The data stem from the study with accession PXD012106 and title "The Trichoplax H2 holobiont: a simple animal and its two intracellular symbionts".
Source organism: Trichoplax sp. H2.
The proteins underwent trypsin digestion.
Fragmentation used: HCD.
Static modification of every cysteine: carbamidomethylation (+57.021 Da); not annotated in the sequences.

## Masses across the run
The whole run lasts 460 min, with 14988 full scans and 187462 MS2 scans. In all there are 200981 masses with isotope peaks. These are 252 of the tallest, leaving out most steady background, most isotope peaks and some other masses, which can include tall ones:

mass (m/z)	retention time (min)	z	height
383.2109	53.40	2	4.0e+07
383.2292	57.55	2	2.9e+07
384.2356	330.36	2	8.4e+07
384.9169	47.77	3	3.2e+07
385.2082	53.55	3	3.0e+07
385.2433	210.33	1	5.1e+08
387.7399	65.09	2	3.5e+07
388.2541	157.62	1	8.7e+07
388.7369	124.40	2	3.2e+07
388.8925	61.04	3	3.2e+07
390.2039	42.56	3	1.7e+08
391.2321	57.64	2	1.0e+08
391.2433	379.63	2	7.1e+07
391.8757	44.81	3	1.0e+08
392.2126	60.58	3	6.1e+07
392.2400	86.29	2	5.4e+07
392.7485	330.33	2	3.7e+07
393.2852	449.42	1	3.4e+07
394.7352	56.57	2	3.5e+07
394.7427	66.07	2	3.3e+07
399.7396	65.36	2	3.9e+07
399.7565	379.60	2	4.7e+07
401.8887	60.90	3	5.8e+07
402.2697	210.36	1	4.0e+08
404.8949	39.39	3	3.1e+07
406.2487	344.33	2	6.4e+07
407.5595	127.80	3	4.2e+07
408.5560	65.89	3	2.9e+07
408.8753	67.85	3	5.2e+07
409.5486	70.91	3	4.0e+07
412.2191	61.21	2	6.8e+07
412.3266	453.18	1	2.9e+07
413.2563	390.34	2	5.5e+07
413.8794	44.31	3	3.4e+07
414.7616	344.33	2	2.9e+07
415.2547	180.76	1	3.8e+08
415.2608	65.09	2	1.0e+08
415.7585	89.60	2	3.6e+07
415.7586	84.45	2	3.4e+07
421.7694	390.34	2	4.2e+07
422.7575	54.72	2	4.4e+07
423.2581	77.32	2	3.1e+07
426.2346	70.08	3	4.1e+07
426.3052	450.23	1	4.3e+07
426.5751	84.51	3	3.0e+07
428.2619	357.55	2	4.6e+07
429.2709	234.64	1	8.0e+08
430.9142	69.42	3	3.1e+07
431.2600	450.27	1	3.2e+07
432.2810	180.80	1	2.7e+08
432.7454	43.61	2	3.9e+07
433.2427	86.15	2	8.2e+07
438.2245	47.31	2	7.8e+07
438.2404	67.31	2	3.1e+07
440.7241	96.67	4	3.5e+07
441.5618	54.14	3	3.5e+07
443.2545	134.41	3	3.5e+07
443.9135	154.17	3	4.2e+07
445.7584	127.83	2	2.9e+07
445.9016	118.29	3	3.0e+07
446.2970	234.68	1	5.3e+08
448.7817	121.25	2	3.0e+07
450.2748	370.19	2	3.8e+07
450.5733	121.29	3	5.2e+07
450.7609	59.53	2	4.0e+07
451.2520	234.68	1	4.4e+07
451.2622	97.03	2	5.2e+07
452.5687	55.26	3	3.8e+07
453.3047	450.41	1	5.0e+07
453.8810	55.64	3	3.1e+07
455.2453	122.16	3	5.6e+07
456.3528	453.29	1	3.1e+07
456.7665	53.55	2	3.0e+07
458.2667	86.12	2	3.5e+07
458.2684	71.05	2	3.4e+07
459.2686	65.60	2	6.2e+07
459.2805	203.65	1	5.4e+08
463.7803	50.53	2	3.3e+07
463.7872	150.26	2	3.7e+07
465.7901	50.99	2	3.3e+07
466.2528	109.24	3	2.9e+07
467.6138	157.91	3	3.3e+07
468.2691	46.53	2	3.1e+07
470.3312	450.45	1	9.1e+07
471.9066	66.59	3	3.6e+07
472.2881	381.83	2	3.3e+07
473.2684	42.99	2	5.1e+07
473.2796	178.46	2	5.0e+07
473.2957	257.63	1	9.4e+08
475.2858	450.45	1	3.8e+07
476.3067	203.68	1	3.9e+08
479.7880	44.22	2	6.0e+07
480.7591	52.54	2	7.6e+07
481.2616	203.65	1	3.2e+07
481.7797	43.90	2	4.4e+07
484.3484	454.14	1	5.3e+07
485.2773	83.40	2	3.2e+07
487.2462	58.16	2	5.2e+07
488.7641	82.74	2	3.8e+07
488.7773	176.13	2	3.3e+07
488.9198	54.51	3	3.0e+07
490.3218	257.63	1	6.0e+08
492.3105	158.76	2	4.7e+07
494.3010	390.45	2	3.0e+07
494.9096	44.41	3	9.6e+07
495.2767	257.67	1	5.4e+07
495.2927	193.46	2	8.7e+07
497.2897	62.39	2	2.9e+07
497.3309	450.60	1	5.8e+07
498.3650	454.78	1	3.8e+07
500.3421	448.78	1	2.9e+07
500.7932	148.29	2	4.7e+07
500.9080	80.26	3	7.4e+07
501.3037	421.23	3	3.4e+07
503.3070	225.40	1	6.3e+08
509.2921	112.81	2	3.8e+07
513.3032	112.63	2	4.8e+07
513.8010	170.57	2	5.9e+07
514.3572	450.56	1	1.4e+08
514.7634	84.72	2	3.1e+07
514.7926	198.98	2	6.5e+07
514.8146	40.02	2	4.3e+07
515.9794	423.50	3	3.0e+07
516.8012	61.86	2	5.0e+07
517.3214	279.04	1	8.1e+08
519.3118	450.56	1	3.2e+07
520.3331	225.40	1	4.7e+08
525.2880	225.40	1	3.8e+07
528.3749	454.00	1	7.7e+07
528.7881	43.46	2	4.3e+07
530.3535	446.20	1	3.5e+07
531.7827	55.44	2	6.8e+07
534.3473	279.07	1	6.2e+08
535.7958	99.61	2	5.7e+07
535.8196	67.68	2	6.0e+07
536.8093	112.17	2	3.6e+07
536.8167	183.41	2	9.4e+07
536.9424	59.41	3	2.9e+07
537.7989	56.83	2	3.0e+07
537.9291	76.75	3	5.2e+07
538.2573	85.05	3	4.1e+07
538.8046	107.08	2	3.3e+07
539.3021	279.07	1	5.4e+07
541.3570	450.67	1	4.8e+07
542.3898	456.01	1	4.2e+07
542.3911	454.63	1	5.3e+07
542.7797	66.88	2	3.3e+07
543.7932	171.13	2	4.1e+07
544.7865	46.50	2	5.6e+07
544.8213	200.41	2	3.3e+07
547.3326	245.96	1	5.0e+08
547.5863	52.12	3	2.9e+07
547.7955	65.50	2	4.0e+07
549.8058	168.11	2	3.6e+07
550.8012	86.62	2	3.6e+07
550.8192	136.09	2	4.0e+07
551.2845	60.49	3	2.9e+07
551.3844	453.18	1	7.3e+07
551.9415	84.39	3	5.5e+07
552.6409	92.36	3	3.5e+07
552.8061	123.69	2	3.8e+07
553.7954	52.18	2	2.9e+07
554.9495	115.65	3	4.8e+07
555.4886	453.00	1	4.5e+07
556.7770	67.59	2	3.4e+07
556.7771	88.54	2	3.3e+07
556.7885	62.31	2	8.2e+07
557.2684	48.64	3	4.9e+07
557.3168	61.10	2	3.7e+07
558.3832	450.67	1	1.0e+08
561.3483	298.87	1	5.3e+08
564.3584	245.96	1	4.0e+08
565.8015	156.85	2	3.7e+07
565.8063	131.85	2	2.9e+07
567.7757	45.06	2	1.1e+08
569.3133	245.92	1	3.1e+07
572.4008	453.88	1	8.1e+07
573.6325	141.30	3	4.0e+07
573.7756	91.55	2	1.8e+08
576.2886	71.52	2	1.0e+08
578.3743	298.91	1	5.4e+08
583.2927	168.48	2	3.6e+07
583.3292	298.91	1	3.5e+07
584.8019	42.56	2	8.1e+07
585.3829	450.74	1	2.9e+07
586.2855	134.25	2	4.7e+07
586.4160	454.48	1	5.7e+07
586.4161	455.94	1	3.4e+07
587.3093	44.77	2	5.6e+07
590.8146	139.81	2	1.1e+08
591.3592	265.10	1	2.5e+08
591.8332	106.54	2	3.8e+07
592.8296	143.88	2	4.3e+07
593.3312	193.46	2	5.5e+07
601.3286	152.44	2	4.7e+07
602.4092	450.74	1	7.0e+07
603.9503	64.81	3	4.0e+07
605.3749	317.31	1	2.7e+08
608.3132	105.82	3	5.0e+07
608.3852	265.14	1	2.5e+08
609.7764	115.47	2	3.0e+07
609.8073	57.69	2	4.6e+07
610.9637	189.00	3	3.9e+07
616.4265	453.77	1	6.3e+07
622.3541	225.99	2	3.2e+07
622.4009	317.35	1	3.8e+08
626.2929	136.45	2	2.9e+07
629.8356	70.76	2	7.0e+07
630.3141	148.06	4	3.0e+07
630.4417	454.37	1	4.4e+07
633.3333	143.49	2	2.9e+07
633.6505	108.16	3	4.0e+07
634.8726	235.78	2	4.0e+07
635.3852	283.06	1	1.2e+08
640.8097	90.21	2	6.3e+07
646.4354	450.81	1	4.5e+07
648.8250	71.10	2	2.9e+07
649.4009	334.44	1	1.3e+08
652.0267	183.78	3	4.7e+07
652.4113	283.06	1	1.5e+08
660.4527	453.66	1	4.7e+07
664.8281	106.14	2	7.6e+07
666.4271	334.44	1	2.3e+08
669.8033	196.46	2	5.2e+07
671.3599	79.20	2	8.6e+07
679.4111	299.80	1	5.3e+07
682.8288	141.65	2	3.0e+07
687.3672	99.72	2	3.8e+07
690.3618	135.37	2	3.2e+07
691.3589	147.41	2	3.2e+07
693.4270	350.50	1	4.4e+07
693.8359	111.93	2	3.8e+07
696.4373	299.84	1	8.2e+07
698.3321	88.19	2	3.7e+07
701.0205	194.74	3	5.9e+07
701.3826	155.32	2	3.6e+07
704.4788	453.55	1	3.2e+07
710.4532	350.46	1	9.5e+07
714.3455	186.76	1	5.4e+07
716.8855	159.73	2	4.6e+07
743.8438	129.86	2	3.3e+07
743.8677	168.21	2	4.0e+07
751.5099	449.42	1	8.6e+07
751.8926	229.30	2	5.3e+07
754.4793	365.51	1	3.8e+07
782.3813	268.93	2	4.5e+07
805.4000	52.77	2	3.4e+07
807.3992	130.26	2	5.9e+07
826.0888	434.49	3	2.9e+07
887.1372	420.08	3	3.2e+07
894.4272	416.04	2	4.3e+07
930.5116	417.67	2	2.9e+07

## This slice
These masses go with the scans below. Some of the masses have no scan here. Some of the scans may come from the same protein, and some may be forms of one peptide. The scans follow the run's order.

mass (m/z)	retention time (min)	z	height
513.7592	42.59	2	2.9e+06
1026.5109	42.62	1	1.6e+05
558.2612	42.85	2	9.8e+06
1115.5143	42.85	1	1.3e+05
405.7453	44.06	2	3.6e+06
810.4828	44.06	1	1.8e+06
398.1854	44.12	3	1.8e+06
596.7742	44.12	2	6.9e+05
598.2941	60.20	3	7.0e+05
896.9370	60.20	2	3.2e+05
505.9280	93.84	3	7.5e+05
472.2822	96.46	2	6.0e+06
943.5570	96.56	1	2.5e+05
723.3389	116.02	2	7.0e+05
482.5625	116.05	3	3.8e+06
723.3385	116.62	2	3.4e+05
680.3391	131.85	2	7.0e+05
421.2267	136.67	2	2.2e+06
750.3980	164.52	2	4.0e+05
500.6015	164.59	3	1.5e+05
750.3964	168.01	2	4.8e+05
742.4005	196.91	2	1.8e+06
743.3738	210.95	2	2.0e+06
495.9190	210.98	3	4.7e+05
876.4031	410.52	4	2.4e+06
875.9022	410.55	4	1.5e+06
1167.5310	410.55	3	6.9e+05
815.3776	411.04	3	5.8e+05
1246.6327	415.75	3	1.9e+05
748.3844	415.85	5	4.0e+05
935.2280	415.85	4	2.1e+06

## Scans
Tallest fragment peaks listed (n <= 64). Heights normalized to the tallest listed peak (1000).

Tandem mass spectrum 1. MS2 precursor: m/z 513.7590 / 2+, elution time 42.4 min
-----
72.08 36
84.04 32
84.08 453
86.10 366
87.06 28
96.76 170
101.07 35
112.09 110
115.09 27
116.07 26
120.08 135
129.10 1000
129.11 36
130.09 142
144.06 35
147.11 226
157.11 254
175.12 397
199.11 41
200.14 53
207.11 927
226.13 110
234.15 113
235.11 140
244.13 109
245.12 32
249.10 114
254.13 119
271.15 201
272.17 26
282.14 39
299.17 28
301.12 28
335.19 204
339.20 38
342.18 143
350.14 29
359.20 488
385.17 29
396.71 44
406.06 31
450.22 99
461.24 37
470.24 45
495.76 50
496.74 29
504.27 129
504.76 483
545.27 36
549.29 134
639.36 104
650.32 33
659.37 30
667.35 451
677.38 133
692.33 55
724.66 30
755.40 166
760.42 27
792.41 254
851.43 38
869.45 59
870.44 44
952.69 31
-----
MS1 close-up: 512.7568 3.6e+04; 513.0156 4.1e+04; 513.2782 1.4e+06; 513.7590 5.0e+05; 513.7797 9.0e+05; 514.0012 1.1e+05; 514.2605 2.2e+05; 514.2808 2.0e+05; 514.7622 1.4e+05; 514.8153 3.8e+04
Leading candidate: SFDKVDTSK, probability 0.99
From: Acyl carrier protein (TRIADDRAFT_35520, B3RPT6, Trichoplax adhaerens)
Peak annotations: 129.10 y1-H2O; 207.11 a2; 84.08 immonium K-NH3; 792.41 y7; 147.11 y1; 335.19 y3; 130.09 y1-NH3; 235.11 b2; 120.08 immonium F; 549.29 y5; 677.38 y6; 234.15 y2; 450.22 y4; 692.33 b6; 470.24 y8 2+; 396.71 y7 2+; 461.24 y8-H2O 2+; 72.08 immonium V; 659.37 y6-H2O; 350.14 b3
Another precursor seems to contribute: RNPIGEPSR, 2+, precursor 513.28. Ions: 175.12 y1; 271.15 b2; 359.20 y3; 545.27 y5; 667.35 b6; 755.40 y7; 851.43 b8; 869.45 y8

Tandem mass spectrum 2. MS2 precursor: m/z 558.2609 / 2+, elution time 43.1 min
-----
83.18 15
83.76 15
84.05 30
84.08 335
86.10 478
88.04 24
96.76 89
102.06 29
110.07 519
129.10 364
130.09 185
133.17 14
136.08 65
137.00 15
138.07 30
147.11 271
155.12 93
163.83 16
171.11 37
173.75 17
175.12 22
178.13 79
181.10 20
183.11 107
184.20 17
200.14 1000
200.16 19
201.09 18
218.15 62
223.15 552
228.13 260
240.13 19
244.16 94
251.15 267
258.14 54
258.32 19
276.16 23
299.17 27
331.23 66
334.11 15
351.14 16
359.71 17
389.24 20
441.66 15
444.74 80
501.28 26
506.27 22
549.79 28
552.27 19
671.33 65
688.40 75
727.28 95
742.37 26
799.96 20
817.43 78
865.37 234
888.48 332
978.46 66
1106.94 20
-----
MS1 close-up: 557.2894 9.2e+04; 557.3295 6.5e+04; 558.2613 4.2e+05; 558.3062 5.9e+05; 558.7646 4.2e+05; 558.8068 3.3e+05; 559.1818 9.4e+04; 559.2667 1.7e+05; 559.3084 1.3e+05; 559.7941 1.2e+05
Leading candidate: HIGGCSDIEK, probability 0.99
From: Glutaredoxin domain-containing protein (TRIADDRAFT_25696, B3RWG2, Trichoplax adhaerens)
Peak annotations: 223.15 a2; 110.07 immonium H; 86.10 immonium L/I; 129.10 y1-H2O; 84.08 immonium K-NH3; 147.11 y1; 251.15 b2; 865.37 y8; 130.09 y1-NH3; 727.28 b7; 978.46 y9; 258.14 y2-H2O; 171.11 IG internal; 84.05 immonium E-H2O; 102.06 immonium E; 88.04 immonium D; 276.16 y2; 389.24 y3
Another precursor seems to contribute: NIAENKDIAK, 2+, precursor 558.31. Ions: 218.15 y2; 228.13 b2; 299.17 b3; 331.23 y3; 688.40 y6; 888.48 y8

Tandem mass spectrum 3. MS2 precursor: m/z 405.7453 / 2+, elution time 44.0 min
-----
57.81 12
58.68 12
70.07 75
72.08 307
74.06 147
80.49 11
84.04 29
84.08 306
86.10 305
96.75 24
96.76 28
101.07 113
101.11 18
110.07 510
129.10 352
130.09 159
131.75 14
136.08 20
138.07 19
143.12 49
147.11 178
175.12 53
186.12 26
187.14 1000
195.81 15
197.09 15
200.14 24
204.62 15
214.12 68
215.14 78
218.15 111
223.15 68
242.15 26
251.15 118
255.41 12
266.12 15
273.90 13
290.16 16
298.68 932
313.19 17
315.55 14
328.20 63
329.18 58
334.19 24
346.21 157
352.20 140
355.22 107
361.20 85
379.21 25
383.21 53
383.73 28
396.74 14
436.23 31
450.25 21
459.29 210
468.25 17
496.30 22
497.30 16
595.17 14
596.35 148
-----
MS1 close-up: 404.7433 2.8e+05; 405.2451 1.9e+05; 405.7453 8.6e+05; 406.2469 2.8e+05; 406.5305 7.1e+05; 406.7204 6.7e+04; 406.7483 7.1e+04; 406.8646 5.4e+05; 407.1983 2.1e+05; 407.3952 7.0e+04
Leading candidate: TLHIQAK, probability 0.99
From: Transcriptional activator protein Pur-alpha (TRIADDRAFT_51711, B3RKP5, Trichoplax adhaerens)
Peak annotations: 187.14 a2; 298.68 y5 2+; 110.07 immonium H; 129.10 y1-H2O; 84.08 immonium K-NH3; 86.10 immonium L/I; 459.29 y4; 147.11 y1; 130.09 y1-NH3; 346.21 y3; 596.35 y5; 74.06 a1; 352.20 b3; 251.15 LH internal; 101.07 immonium Q; 218.15 y2; 355.22 y6 2+; 215.14 b2; 223.15 LH-CO internal; 328.20 y3-H2O; 329.18 y3-NH3; 84.04 immonium Q-NH3; 242.15 IQ internal; 379.21 HIQ internal; 200.14 y2-H2O; 334.19 b3-H2O; 450.25 HIQA internal; 101.11 immonium K; 313.19 IQA internal; 290.16 y5-NH3 2+; 396.74 parent-H2O 2+

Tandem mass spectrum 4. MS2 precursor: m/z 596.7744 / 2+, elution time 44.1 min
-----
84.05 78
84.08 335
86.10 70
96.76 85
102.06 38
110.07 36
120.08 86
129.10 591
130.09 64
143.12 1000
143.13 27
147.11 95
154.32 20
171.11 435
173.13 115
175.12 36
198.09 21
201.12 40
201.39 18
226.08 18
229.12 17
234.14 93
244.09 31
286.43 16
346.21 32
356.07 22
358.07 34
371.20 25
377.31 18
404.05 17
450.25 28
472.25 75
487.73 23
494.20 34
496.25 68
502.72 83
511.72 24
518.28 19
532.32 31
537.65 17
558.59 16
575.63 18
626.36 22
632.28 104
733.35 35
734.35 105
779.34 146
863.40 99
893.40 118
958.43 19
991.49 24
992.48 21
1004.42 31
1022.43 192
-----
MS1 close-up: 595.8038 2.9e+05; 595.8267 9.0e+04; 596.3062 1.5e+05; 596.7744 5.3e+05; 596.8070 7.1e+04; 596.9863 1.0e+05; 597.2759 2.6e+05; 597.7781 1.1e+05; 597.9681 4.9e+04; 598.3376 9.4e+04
Leading candidate: AVENFCTHSK, probability 0.99
From: peptidylprolyl isomerase (TRIADDRAFT_50446, B3S1E9, Trichoplax adhaerens)
Peak annotations: 143.12 a2; 129.10 y1-H2O; 171.11 b2; 84.08 immonium K-NH3; 1022.43 y8; 779.34 y6; 893.40 y7; 632.28 y5; 147.11 y1; 234.14 y2; 120.08 immonium F; 502.72 y8-H2O 2+; 84.05 immonium E-H2O; 472.25 y4; 130.09 y1-NH3; 201.12 VE-CO internal; 102.06 immonium E; 110.07 immonium H; 244.09 EN internal; 1004.42 y8-H2O; 371.20 y3; 511.72 y8 2+; 226.08 EN-H2O internal; 229.12 VE internal

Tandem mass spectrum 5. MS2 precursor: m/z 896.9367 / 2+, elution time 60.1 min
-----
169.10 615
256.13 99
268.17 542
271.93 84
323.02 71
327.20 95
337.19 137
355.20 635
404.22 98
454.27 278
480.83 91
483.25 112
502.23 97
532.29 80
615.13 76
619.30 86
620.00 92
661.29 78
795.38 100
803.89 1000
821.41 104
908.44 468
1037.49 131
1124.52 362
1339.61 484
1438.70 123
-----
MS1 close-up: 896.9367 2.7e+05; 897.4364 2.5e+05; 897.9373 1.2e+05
Leading candidate: VSPAVSQSESTTSGATQR, probability 0.99
From: BAT2 N-terminal domain-containing protein (TRIADDRAFT_7690, B3RNT6, Trichoplax adhaerens)
Peak annotations: 803.89 y16 2+; 355.20 b4; 169.10 b2-H2O; 268.17 PAV internal; 1339.61 y13; 908.44 y9; 1124.52 y11; 454.27 b5; 337.19 b4-H2O; 1037.49 y10; 1438.70 y14; 821.41 y8; 795.38 y16-NH3 2+; 256.13 SPA internal; 404.22 y3; 327.20 a4; 532.29 y5

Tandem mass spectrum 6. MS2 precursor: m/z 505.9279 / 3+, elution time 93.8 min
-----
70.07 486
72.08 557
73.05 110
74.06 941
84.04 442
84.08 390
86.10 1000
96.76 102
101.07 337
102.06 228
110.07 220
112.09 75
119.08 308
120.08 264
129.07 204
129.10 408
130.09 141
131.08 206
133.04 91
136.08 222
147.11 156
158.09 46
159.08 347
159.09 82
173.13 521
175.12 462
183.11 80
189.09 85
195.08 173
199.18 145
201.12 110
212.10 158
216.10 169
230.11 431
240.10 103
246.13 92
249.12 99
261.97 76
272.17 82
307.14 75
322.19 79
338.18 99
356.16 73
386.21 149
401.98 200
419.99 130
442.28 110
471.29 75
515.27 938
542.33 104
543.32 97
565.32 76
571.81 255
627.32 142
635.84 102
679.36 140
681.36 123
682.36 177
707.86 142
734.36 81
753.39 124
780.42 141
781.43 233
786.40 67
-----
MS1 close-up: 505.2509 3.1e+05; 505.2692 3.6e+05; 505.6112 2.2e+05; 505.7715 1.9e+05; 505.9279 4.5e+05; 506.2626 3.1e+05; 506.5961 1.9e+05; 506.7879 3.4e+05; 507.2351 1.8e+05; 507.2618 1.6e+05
Leading candidate: TGSQLPNMEINRR, probability 0.99
From: peptidylprolyl isomerase (TRIADDRAFT_50446, B3S1E9, Trichoplax adhaerens)
Peak annotations: 86.10 immonium L/I; 74.06 a1; 515.27 y8 2+; 70.07 immonium P; 175.12 y1; 84.04 immonium E-H2O; 159.08 b2; 101.07 immonium Q; 571.81 y9 2+; 102.06 immonium E; 131.08 a2; 627.32 y10-NH3 2+; 707.86 y12 2+; 635.84 y10 2+; 112.09 immonium R-NH3; 356.16 b4-H2O; 158.09 y1-NH3

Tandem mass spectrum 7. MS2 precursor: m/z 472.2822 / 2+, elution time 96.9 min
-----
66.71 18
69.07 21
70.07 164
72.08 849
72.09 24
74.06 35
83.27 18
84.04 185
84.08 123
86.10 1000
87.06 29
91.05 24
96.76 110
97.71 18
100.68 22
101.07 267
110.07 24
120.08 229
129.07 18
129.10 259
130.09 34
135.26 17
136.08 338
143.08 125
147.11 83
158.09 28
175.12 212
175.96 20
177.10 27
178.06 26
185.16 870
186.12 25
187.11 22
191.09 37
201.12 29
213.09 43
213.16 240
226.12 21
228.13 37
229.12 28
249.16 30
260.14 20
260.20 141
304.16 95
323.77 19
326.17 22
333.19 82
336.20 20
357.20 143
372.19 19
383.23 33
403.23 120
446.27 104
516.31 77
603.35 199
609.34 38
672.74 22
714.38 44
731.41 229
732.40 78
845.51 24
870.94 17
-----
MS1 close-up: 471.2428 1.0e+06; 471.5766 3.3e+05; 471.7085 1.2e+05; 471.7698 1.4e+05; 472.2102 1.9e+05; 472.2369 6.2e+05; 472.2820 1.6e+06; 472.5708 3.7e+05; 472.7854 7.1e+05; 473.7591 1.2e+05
Leading candidate: LVQSLVER, probability 0.99
From: Glutaredoxin domain-containing protein (TRIADDRAFT_25696, B3RWG2, Trichoplax adhaerens)
Peak annotations: 86.10 immonium L/I; 185.16 a2; 72.08 immonium V; 101.07 immonium Q; 213.16 b2; 731.41 y6; 175.12 y1; 603.35 y5; 84.04 immonium E-H2O; 357.20 y6-H2O 2+; 403.23 y3; 304.16 y2; 516.31 y4; 714.38 y6-NH3; 228.13 VQ internal; 201.12 SL internal; 158.09 y1-NH3; 229.12 VE internal

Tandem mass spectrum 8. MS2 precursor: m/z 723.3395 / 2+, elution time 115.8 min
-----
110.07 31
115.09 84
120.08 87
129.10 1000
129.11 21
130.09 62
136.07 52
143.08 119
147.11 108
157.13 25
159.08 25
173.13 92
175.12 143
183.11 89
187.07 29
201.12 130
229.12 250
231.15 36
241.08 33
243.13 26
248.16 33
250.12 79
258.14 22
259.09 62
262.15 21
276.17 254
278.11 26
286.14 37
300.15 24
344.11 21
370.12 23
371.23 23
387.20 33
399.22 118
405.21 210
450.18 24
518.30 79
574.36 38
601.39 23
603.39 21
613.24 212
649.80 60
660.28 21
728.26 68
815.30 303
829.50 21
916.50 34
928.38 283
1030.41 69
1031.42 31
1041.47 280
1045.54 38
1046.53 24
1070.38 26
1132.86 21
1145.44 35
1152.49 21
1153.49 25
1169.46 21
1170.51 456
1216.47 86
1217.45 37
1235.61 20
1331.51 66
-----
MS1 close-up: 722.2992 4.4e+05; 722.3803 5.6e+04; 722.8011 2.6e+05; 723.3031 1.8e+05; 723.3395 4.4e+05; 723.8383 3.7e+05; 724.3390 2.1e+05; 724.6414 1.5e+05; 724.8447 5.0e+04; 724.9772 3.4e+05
Leading candidate: FKEIISDYCDR, probability 0.99
From: Transcriptional activator protein Pur-alpha (TRIADDRAFT_51711, B3RKP5, Trichoplax adhaerens)
Peak annotations: 1170.51 y9; 815.30 y6; 928.38 y7; 1041.47 y8; 276.17 b2; 613.24 y4; 405.21 b3; 175.12 y1; 201.12 IS internal; 173.13 IS-CO internal; 183.11 IS-H2O internal; 120.08 immonium F; 518.30 b4; 728.26 y5; 649.80 y10 2+; 136.07 immonium Y; 387.20 b3-H2O; 243.13 EI internal; 1153.49 y9-NH3; 450.18 y3; 371.23 KEI internal; 258.14 KE internal; 129.11 immonium R; 1152.49 y9-H2O

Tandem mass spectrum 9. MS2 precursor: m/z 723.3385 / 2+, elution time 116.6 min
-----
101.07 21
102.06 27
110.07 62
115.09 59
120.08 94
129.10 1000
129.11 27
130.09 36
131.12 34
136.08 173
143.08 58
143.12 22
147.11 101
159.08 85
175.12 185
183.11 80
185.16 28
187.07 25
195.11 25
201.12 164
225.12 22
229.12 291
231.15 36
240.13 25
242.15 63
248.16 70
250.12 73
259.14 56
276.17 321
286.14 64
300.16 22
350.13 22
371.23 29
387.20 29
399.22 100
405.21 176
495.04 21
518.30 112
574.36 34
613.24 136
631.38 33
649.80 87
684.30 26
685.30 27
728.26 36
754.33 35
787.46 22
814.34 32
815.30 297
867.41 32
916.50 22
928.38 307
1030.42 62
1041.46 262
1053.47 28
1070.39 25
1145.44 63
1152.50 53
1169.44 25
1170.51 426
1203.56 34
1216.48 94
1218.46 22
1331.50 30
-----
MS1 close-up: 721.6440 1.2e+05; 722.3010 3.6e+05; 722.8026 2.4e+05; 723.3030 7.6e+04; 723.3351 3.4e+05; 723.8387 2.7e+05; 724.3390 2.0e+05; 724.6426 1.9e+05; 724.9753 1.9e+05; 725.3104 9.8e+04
The same precursor as scan 8. Recurring here: that scan's y1, y4, y5, y6, y7, y8, y9 and y10 2+.
Leading candidate: FKEIISDYCDR, probability 0.99
From: Transcriptional activator protein Pur-alpha (TRIADDRAFT_51711, B3RKP5, Trichoplax adhaerens)
Peak annotations: 1170.51 y9; 276.17 b2; 928.38 y7; 815.30 y6; 1041.46 y8; 175.12 y1; 405.21 b3; 136.08 immonium Y; 201.12 IS internal; 613.24 y4; 518.30 b4; 120.08 immonium F; 649.80 y10 2+; 183.11 IS-H2O internal; 259.14 b2-NH3; 1152.50 y9-H2O; 728.26 y5; 631.38 b5; 371.23 KEI internal; 387.20 b3-H2O; 129.11 immonium R; 102.06 immonium E

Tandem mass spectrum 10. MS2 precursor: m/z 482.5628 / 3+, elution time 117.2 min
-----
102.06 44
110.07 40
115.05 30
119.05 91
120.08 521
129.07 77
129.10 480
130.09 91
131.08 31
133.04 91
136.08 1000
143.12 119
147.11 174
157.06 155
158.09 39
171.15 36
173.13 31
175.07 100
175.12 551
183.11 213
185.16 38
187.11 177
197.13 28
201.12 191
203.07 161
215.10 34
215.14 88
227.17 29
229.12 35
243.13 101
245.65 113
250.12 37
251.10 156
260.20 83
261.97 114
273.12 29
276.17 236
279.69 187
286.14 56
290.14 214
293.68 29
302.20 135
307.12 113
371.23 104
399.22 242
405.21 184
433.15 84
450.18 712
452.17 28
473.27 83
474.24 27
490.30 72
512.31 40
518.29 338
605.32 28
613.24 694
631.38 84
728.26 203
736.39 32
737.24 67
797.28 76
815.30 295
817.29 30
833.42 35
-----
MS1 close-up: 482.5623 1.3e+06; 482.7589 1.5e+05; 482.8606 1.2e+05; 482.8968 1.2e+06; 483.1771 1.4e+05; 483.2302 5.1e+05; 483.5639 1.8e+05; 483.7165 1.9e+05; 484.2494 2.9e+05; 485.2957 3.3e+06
The same neutral mass as scan 8, at another charge. Shared peaks include scan 8's b2, b3, b4, y1, y3, y4, y5 and y6.
Leading candidate: FKEIISDYCDR, probability 0.98
From: Transcriptional activator protein Pur-alpha (TRIADDRAFT_51711, B3RKP5, Trichoplax adhaerens)
Peak annotations: 136.08 immonium Y; 450.18 y3; 613.24 y4; 175.12 y1; 120.08 immonium F; 518.29 b4; 815.30 y6; 276.17 b2; 290.14 y2; 183.11 IS-H2O internal; 728.26 y5; 201.12 IS internal; 405.21 b3; 203.07 SD internal; 307.12 y4 2+; 371.23 KEI internal; 243.13 EI internal; 175.07 SD-CO internal; 133.04 immonium C(cam); 215.14 EI-CO internal; 433.15 y3-NH3; 631.38 b5; 797.28 y6-H2O; 490.30 a4; 102.06 immonium E; 158.09 y1-NH3; 173.13 IS-CO internal; 273.12 y2-NH3; 227.17 II internal

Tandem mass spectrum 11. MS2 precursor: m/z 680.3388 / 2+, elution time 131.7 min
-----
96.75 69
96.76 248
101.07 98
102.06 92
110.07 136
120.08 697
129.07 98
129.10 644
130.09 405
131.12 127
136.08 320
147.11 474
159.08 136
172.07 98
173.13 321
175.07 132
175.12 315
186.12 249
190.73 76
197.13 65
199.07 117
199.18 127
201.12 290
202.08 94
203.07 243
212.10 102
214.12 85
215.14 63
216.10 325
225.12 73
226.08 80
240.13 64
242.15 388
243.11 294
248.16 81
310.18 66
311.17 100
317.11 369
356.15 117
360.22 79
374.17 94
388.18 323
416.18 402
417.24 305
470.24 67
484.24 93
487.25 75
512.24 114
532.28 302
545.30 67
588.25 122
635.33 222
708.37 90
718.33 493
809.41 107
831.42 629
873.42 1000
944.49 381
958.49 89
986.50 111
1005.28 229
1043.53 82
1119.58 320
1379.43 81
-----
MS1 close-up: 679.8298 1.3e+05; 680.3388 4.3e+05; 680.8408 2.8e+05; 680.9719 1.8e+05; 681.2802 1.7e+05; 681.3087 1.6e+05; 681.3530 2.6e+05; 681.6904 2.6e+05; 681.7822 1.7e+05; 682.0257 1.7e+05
Leading candidate: TGSQLPNMEINR, probability 0.90
From: peptidylprolyl isomerase (TRIADDRAFT_50446, B3S1E9, Trichoplax adhaerens)
Peak annotations: 873.42 y7; 175.12 y1; 159.08 b2; 356.15 b4-H2O; 986.50 y8; 101.07 immonium Q; 374.17 b4; 102.06 immonium E; 487.25 b5

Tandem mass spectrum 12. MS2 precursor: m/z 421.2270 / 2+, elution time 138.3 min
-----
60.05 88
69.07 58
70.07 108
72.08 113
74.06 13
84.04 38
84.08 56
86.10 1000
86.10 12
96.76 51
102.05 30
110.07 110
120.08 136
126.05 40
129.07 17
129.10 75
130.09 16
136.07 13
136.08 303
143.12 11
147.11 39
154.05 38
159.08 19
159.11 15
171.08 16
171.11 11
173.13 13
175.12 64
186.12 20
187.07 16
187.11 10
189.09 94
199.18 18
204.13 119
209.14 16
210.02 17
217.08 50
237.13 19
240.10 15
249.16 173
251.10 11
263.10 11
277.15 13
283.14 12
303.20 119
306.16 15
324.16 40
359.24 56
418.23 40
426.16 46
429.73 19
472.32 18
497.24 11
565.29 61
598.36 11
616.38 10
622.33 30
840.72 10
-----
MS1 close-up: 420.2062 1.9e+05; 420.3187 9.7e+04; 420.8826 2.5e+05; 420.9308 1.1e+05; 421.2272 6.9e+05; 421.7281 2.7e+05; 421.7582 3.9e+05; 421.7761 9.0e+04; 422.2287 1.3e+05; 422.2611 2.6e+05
Leading candidate: IYFDVGK, probability 0.99
From: Transcriptional activator protein Pur-alpha (TRIADDRAFT_51711, B3RKP5, Trichoplax adhaerens)
Peak annotations: 86.10 immonium L/I; 136.08 immonium Y; 249.16 a2; 120.08 immonium F; 303.20 y3; 204.13 y2; 72.08 immonium V; 129.10 y1-H2O; 565.29 y5; 84.08 immonium K-NH3; 426.16 YFD internal; 418.23 y4; 147.11 y1; 186.12 y2-H2O; 130.09 y1-NH3; 277.15 b2; 263.10 FD internal; 187.11 y2-NH3

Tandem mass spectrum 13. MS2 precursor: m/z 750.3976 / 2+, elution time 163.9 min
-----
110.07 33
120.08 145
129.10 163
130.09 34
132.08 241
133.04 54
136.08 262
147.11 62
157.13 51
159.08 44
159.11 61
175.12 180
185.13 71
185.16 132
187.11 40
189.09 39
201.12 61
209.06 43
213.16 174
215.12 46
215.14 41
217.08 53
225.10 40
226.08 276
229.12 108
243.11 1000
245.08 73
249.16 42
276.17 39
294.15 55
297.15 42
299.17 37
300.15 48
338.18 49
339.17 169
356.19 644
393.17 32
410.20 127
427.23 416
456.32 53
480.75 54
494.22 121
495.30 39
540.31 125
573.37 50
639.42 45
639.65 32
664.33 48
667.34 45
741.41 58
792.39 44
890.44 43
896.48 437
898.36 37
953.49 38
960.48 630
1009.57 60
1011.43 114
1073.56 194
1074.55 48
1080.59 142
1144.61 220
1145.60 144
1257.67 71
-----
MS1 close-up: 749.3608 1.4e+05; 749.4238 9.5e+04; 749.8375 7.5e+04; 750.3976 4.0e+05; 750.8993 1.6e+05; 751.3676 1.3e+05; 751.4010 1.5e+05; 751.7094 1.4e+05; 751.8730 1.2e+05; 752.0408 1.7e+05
Leading candidate: NQIALPAQGIAEM(+15.99)K, probability 0.99
From: Transcriptional activator protein Pur-alpha (TRIADDRAFT_51711, B3RKP5, Trichoplax adhaerens)
Peak annotations: 243.11 b2; 356.19 b3; 960.48 y9; 896.48 y9-CH4SO; 427.23 b4; 226.08 b2-NH3; 1144.61 y11; 1073.56 y10; 339.17 b3-NH3; 129.10 y1-H2O; 410.20 b4-NH3; 540.31 b5; 494.22 y4; 185.13 IA internal; 1257.67 y12; 147.11 y1; 1009.57 y10-CH4SO; 294.15 y2; 480.75 y9 2+; 157.13 IA-CO internal; 338.18 b3-H2O; 664.33 y6; 215.12 a2; 792.39 y7; 297.15 PAQ internal; 225.10 b2-H2O; 299.17 QGI internal; 130.09 y1-NH3

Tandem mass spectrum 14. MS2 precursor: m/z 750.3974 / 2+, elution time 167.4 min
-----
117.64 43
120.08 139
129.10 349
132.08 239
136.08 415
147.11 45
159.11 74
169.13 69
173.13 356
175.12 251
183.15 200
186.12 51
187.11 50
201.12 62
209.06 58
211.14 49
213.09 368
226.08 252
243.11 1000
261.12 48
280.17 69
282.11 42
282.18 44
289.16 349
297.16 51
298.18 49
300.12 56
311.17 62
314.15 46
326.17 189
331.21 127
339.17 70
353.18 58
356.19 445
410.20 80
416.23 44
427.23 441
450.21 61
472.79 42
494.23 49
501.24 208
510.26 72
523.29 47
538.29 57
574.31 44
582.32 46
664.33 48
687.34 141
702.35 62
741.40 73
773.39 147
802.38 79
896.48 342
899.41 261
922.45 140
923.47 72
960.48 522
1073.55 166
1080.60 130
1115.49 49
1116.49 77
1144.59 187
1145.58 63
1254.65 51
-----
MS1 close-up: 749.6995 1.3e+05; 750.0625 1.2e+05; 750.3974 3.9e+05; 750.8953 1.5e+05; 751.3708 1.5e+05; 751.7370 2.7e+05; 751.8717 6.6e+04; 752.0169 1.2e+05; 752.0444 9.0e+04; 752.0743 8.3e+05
Same precursor as scan 13, but 3 min later. The peaks in common include scan 13's b3, b4, y1, y4, y6, y9, y10 and y11.
Leading candidate: NQIALPAQGIAEM(+15.99)K, probability 0.99
From: Transcriptional activator protein Pur-alpha (TRIADDRAFT_51711, B3RKP5, Trichoplax adhaerens)
Peak annotations: 243.11 b2; 960.48 y9; 356.19 b3; 427.23 b4; 129.10 y1-H2O; 896.48 y9-CH4SO; 226.08 b2-NH3; 1144.59 y11; 1073.55 y10; 1080.60 y11-CH4SO; 410.20 b4-NH3; 339.17 b3-NH3; 538.29 PAQGIA internal; 297.16 PAQ internal; 494.23 y4; 664.33 y6; 523.29 b5-NH3; 147.11 y1; 282.18 ALP internal

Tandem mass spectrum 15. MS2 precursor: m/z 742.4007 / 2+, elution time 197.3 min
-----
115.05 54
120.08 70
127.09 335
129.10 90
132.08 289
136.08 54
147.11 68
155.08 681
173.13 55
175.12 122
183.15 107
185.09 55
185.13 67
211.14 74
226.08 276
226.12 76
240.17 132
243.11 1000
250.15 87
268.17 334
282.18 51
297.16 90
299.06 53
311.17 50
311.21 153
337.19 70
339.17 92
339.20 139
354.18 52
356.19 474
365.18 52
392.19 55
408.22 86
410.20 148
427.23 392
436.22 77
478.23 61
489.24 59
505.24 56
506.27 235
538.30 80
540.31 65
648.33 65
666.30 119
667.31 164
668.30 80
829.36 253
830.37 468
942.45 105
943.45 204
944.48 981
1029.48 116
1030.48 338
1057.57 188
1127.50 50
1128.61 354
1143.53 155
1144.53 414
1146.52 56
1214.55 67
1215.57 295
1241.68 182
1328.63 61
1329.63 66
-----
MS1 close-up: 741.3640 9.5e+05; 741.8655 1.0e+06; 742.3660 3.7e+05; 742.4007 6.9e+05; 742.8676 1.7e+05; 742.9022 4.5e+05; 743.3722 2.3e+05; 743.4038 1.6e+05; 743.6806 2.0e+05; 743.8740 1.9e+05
Against scan 14, this peptide measures about 15.99 Da lighter. Shared peaks include that scan's b2, b3, b4 and y1. Shifted by that mass: that scan's y4 to 478.23, y6 to 648.33, y9 to 944.48, y10 to 1057.57, y11 to 1128.61.
Leading candidate: NQIALPAQGIAEMK, probability 0.99
From: Transcriptional activator protein Pur-alpha (TRIADDRAFT_51711, B3RKP5, Trichoplax adhaerens)
Peak annotations: 243.11 b2; 944.48 y9; 356.19 b3; 427.23 b4; 1128.61 y11; 226.08 b2-NH3; 1057.57 y10; 1241.68 y12; 410.20 b4-NH3; 339.17 b3-NH3; 297.16 PAQ internal; 129.10 y1-H2O; 538.30 PAQGIA internal; 147.11 y1; 648.33 y6; 540.31 b5; 478.23 y4; 354.18 PAQG internal; 282.18 ALP internal
Another precursor seems to contribute: GPLANSIYCPSFR, 2+, precursor 741.36. Ions: 155.08 b2; 175.12 y1; 268.17 b3; 339.20 b4; 506.27 y4; 666.30 y5; 829.36 y6; 942.45 y7; 1029.48 y8; 1143.53 y9

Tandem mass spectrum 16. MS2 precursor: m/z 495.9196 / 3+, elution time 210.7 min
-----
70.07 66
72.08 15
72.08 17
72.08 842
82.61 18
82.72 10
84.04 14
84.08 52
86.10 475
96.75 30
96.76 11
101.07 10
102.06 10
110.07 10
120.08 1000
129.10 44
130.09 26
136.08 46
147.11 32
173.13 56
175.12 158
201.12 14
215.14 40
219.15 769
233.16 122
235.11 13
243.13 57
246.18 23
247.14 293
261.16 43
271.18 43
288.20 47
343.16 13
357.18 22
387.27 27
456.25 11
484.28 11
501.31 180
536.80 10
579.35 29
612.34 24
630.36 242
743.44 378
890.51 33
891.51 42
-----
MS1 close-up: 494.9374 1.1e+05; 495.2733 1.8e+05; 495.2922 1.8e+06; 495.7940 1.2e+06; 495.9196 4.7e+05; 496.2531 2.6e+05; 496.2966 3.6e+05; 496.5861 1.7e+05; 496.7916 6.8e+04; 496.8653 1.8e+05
Leading candidate: IFNCSDAVAYVVK, probability 0.90
From: Acyl carrier protein (TRIADDRAFT_35520, B3RPT6, Trichoplax adhaerens)
Peak annotations: 120.08 immonium F; 72.08 immonium V; 86.10 immonium L/I; 233.16 a2; 173.13 y3 2+; 84.08 immonium K-NH3; 136.08 immonium Y; 129.10 y1-H2O; 261.16 b2; 147.11 y1; 579.35 y5; 130.09 y1-NH3; 246.18 y2; 357.18 DAVA internal; 235.11 AY internal
Another precursor seems to contribute: VFLENVIR, 2+, precursor 495.29. Ions: 175.12 y1; 247.14 b2; 288.20 y2; 387.27 y3; 501.31 y4; 630.36 y5; 743.44 y6; 890.51 y7

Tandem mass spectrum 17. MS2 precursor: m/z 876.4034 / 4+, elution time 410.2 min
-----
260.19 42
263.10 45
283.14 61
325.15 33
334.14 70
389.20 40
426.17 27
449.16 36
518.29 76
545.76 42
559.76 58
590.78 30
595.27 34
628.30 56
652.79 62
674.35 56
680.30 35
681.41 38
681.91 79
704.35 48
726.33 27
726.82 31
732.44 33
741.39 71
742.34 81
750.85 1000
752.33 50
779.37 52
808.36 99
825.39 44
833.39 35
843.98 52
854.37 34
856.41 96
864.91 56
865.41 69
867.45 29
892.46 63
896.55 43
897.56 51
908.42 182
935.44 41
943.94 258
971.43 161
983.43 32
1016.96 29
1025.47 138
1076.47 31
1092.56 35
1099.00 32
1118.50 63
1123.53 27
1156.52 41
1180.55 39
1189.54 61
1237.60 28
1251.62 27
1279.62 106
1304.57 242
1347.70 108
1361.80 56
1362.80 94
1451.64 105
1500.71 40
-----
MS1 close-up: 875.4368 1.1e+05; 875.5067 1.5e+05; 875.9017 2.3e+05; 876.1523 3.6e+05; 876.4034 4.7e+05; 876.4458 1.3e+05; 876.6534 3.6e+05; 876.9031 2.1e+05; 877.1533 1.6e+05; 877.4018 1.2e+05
Leading candidate: DIRDQLDDFADFYASLDPGNRNEEGESGNLK selected as M+2, probability 0.99
From: Transcriptional activator protein Pur-alpha (TRIADDRAFT_51711, B3RKP5, Trichoplax adhaerens)
Peak annotations: 750.85 y14 2+; 943.94 y18 2+; 1304.57 b11; 908.42 y17 2+; 971.43 b8; 1025.47 y19 2+; 1451.64 b12; 808.36 y15 2+; 856.41 b7; 742.34 y14-NH3 2+; 518.29 y5; 741.39 b6; 334.14 DFA internal; 865.41 y16 2+ M+1; 1118.50 b9; 652.79 b11 2+; 1189.54 b10; 559.76 b9 2+; 628.30 b5; 864.91 y16 2+; 704.35 y7; 263.10 DF internal; 260.19 y2; 1156.52 y21 2+; 935.44 y18-NH3 2+; 1500.71 y14; 449.16 DDFA internal; 833.39 y8; 595.27 b10 2+; 1099.00 y20 2+; 1076.47 y10; 726.82 b12 2+ M+1; 1016.96 y19-NH3 2+; 726.33 b12 2+; 426.17 DFY internal

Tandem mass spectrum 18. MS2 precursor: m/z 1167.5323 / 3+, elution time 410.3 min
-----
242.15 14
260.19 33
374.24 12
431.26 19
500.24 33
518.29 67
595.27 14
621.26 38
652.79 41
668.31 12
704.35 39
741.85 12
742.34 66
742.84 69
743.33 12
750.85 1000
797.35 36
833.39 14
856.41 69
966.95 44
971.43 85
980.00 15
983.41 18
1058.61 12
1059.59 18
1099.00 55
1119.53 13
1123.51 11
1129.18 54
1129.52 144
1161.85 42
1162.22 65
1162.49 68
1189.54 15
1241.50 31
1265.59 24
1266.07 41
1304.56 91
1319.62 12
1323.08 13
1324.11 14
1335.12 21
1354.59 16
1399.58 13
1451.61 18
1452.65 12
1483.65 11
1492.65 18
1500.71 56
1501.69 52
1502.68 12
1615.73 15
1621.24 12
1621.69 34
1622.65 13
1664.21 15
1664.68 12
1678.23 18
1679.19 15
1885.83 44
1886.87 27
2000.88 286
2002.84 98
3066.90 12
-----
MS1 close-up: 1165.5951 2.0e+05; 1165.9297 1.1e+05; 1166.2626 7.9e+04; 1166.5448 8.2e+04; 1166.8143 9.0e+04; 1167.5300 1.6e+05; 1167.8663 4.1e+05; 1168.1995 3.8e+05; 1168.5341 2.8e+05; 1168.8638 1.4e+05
Leading candidate: DIRDQLDDFADFYASLDPGNRNEEGESGNLK, probability 0.90
From: Transcriptional activator protein Pur-alpha (TRIADDRAFT_51711, B3RKP5, Trichoplax adhaerens)
Peak annotations: 750.85 y14 2+; 2000.88 b17; 1129.52 y30 3+ M+1; 1304.56 b11; 971.43 b8; 856.41 b7; 742.84 y14-NH3 2+ M+1; 518.29 y5; 742.34 y14-NH3 2+; 1500.71 y14; 1099.00 y20 2+; 1129.18 y30 3+; 1885.83 b16; 1161.85 parent-NH3 3+; 652.79 b11 2+; 704.35 y7; 500.24 b4; 260.19 y2; 1886.87 y18; 431.26 y4; 1492.65 y27-NH3 2+; 1451.61 b12; 1189.54 b10; 1615.73 y15; 242.15 QL internal; 833.39 y8; 595.27 b10 2+; 1323.08 y24 2+; 668.31 PGNRNE internal; 374.24 y3; 741.85 y14-H2O 2+; 1483.65 y14-NH3

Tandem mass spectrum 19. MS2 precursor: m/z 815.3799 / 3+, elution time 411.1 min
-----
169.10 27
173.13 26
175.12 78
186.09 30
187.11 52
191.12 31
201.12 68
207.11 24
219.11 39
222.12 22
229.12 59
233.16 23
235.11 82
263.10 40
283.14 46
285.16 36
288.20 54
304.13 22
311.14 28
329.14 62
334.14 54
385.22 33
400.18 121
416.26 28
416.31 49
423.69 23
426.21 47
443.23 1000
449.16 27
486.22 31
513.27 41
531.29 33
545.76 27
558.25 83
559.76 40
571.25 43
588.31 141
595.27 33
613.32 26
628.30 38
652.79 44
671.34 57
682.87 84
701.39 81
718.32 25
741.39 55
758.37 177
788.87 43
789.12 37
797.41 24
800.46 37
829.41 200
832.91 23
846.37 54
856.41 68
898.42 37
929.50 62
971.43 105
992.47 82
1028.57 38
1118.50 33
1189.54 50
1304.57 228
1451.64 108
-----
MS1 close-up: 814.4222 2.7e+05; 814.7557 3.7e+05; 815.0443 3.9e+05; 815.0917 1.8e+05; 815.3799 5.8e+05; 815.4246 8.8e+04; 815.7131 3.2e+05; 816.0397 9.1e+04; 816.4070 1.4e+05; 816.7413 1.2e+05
Leading candidate: DIRDQLDDFADFYASLDPGNR selected as M+1, probability 0.99
From: Transcriptional activator protein Pur-alpha (TRIADDRAFT_51711, B3RKP5, Trichoplax adhaerens)
Peak annotations: 443.23 y4; 1304.57 b11; 829.41 y8; 758.37 y7; 1451.64 b12; 971.43 b8; 558.25 y5; 992.47 y9; 235.11 YA internal; 175.12 y1; 856.41 b7; 201.12 a2; 229.12 b2; 671.34 y6; 741.39 b6; 334.14 DFA internal; 1189.54 b10; 426.21 y4-NH3; 283.14 FY-CO internal; 652.79 b11 2+; 263.10 DF internal; 559.76 b9 2+; 219.11 FA internal; 628.30 b5; 1118.50 b9; 385.22 b3; 191.12 FA-CO internal; 311.14 FY internal; 449.16 DDFA internal; 207.11 YA-CO internal; 222.12 y4 2+

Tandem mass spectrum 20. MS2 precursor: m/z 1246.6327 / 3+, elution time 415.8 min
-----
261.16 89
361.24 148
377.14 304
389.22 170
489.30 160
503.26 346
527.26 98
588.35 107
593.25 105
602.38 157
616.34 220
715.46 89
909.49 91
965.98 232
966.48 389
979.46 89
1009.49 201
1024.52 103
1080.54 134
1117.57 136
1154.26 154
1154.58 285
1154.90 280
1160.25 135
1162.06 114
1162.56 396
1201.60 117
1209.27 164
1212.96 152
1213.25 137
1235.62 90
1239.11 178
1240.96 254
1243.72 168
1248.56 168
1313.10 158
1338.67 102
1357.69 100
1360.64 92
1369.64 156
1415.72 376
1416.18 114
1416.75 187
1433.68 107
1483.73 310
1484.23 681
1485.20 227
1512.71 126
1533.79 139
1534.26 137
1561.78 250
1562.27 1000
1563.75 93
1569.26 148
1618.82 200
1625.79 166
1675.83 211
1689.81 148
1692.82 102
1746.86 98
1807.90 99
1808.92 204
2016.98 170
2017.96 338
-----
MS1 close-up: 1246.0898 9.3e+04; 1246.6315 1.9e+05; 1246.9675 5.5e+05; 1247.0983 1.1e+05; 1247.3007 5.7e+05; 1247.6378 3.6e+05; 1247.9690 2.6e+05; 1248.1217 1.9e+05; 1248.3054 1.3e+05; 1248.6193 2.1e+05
Leading candidate: IFQNIGVHDAEILELDERDDGDEIQSALLQLTK, probability 0.90
From: Glutaredoxin domain-containing protein (TRIADDRAFT_25696, B3RWG2, Trichoplax adhaerens)
Peak annotations: 1484.23 y26 2+ M+1; 966.48 y17 2+ M+1; 503.26 b4; 1483.73 y26 2+; 1240.96 parent-NH3 3+; 1561.78 y28 2+; 965.98 y17 2+; 616.34 b5; 1808.92 b16 M+1; 389.22 b3; 1243.72 y11; 489.30 y4; 602.38 y5; 361.24 y3; 1162.06 b20 2+; 588.35 a5; 1024.52 b9; 1357.69 y24 2+; 1807.90 b16; 1360.64 b24-NH3 2+; 909.49 b8; 715.46 y6; 261.16 b2

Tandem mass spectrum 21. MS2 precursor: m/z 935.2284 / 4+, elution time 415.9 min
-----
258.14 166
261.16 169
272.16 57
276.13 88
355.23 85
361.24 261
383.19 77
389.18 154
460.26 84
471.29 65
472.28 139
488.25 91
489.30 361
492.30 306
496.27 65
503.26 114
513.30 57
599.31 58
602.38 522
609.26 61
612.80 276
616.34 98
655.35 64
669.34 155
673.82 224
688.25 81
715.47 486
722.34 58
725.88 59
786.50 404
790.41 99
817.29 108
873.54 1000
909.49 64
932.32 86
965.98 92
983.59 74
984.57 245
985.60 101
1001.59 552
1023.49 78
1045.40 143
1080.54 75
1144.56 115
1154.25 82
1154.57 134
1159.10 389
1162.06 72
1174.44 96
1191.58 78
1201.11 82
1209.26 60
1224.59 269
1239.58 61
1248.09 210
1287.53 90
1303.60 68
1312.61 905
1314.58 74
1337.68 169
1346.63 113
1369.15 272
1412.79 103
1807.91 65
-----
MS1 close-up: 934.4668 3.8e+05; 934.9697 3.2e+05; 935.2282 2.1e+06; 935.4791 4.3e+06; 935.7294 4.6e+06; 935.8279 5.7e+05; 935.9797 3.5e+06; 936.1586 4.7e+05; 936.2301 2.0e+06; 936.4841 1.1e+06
Same neutral mass as scan 20, in a different charge state and at about the same time. Shared peaks include that scan's b8, b16, b20 2+, y3, y4, y5, y6 and y17 2+.
Leading candidate: IFQNIGVHDAEILELDERDDGDEIQSALLQLTK, probability 0.99
From: Glutaredoxin domain-containing protein (TRIADDRAFT_25696, B3RWG2, Trichoplax adhaerens)
Peak annotations: 873.54 y8; 1312.61 b23 2+; 1001.59 y9; 602.38 y5; 715.47 y6; 786.50 y7; 489.30 y4; 492.30 y9-H2O 2+; 612.80 b11 2+; 1369.15 b24 2+; 1224.59 b11; 361.24 y3; 984.57 y9-NH3; 1248.09 b22 2+; 1337.68 b12; 261.16 b2; 669.34 b12 2+; 472.28 y4-NH3; 1144.56 y20 2+; 503.26 b4; 790.41 b14 2+; 616.34 b5; 965.98 y17 2+; 276.13 FQ internal; 355.23 LLQ internal; 1201.11 y21 2+; 1023.49 y18 2+; 983.59 y9-H2O; 1162.06 b20 2+; 1303.60 b23-H2O 2+; 1807.91 b16; 471.29 y4-H2O; 655.35 b6-H2O; 909.49 b8; 725.88 b13 2+; 599.31 b5-NH3; 272.16 SAL internal

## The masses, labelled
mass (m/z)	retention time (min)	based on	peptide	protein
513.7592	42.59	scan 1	SFDKVDTSK	Acyl carrier protein (B3RPT6)
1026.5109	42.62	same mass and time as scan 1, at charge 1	SFDKVDTSK	Acyl carrier protein (B3RPT6)
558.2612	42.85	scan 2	HIGGCSDIEK	Glutaredoxin domain-containing protein (B3RWG2)
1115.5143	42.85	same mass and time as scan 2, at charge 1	HIGGCSDIEK	Glutaredoxin domain-containing protein (B3RWG2)
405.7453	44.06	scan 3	TLHIQAK	Transcriptional activator protein Pur-alpha (B3RKP5)
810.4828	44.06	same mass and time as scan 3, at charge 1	TLHIQAK	Transcriptional activator protein Pur-alpha (B3RKP5)
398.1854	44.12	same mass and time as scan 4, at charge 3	AVENFCTHSK	peptidylprolyl isomerase (B3S1E9)
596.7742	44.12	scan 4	AVENFCTHSK	peptidylprolyl isomerase (B3S1E9)
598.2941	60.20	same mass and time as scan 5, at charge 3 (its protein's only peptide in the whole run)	VSPAVSQSESTTSGATQR	BAT2 N-terminal domain-containing protein (B3RNT6) (rests on one peptide)
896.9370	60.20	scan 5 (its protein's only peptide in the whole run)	VSPAVSQSESTTSGATQR	BAT2 N-terminal domain-containing protein (B3RNT6) (rests on one peptide)
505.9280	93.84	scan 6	TGSQLPNMEINRR	peptidylprolyl isomerase (B3S1E9)
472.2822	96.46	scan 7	LVQSLVER	Glutaredoxin domain-containing protein (B3RWG2)
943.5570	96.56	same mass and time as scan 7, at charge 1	LVQSLVER	Glutaredoxin domain-containing protein (B3RWG2)
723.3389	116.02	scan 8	FKEIISDYCDR	Transcriptional activator protein Pur-alpha (B3RKP5)
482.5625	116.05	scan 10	FKEIISDYCDR	Transcriptional activator protein Pur-alpha (B3RKP5)
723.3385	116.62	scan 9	FKEIISDYCDR	Transcriptional activator protein Pur-alpha (B3RKP5)
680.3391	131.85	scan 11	TGSQLPNMEINR	peptidylprolyl isomerase (B3S1E9)
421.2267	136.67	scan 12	IYFDVGK	Transcriptional activator protein Pur-alpha (B3RKP5)
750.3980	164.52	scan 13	NQIALPAQGIAEM(+15.99)K	Transcriptional activator protein Pur-alpha (B3RKP5)
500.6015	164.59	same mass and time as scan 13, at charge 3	NQIALPAQGIAEM(+15.99)K	Transcriptional activator protein Pur-alpha (B3RKP5)
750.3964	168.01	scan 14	NQIALPAQGIAEM(+15.99)K	Transcriptional activator protein Pur-alpha (B3RKP5)
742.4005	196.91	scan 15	NQIALPAQGIAEMK	Transcriptional activator protein Pur-alpha (B3RKP5)
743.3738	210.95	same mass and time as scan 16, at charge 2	IFNCSDAVAYVVK	Acyl carrier protein (B3RPT6)
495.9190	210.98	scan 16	IFNCSDAVAYVVK	Acyl carrier protein (B3RPT6)
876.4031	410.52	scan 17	DIRDQLDDFADFYASLDPGNRNEEGESGNLK selected as M+2	Transcriptional activator protein Pur-alpha (B3RKP5)
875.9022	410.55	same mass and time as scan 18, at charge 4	DIRDQLDDFADFYASLDPGNRNEEGESGNLK	Transcriptional activator protein Pur-alpha (B3RKP5)
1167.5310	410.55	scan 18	DIRDQLDDFADFYASLDPGNRNEEGESGNLK	Transcriptional activator protein Pur-alpha (B3RKP5)
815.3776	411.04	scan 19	DIRDQLDDFADFYASLDPGNR selected as M+1	Transcriptional activator protein Pur-alpha (B3RKP5)
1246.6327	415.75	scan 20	IFQNIGVHDAEILELDERDDGDEIQSALLQLTK	Glutaredoxin domain-containing protein (B3RWG2)
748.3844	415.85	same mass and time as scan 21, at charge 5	IFQNIGVHDAEILELDERDDGDEIQSALLQLTK	Glutaredoxin domain-containing protein (B3RWG2)
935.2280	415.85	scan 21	IFQNIGVHDAEILELDERDDGDEIQSALLQLTK	Glutaredoxin domain-containing protein (B3RWG2)

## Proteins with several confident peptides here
- Scans 1 and 16: 2 peptides of Acyl carrier protein (TRIADDRAFT_35520, B3RPT6, Trichoplax adhaerens). These scans cover residues 44-52 and 93-105 of its 110 residues.
- Scans 2, 7, 20 and 21: 3 peptides of Glutaredoxin domain-containing protein (TRIADDRAFT_25696, B3RWG2, Trichoplax adhaerens). These scans cover residues 9-16, 36-68 and 81-90 of its 106 residues.
- Scans 3, 8, 9, 10, 12, 13, 14, 15, 17, 18 and 19: 6 peptides of Transcriptional activator protein Pur-alpha (TRIADDRAFT_51711, B3RKP5, Trichoplax adhaerens). These scans cover residues 38-44, 108-138, 174-187, 221-227 and 257-267 of its 280 residues.
- Scans 4, 6 and 11: 3 peptides of peptidylprolyl isomerase (TRIADDRAFT_50446, B3S1E9, Trichoplax adhaerens). These scans cover residues 299-311 and 481-490 of its 612 residues.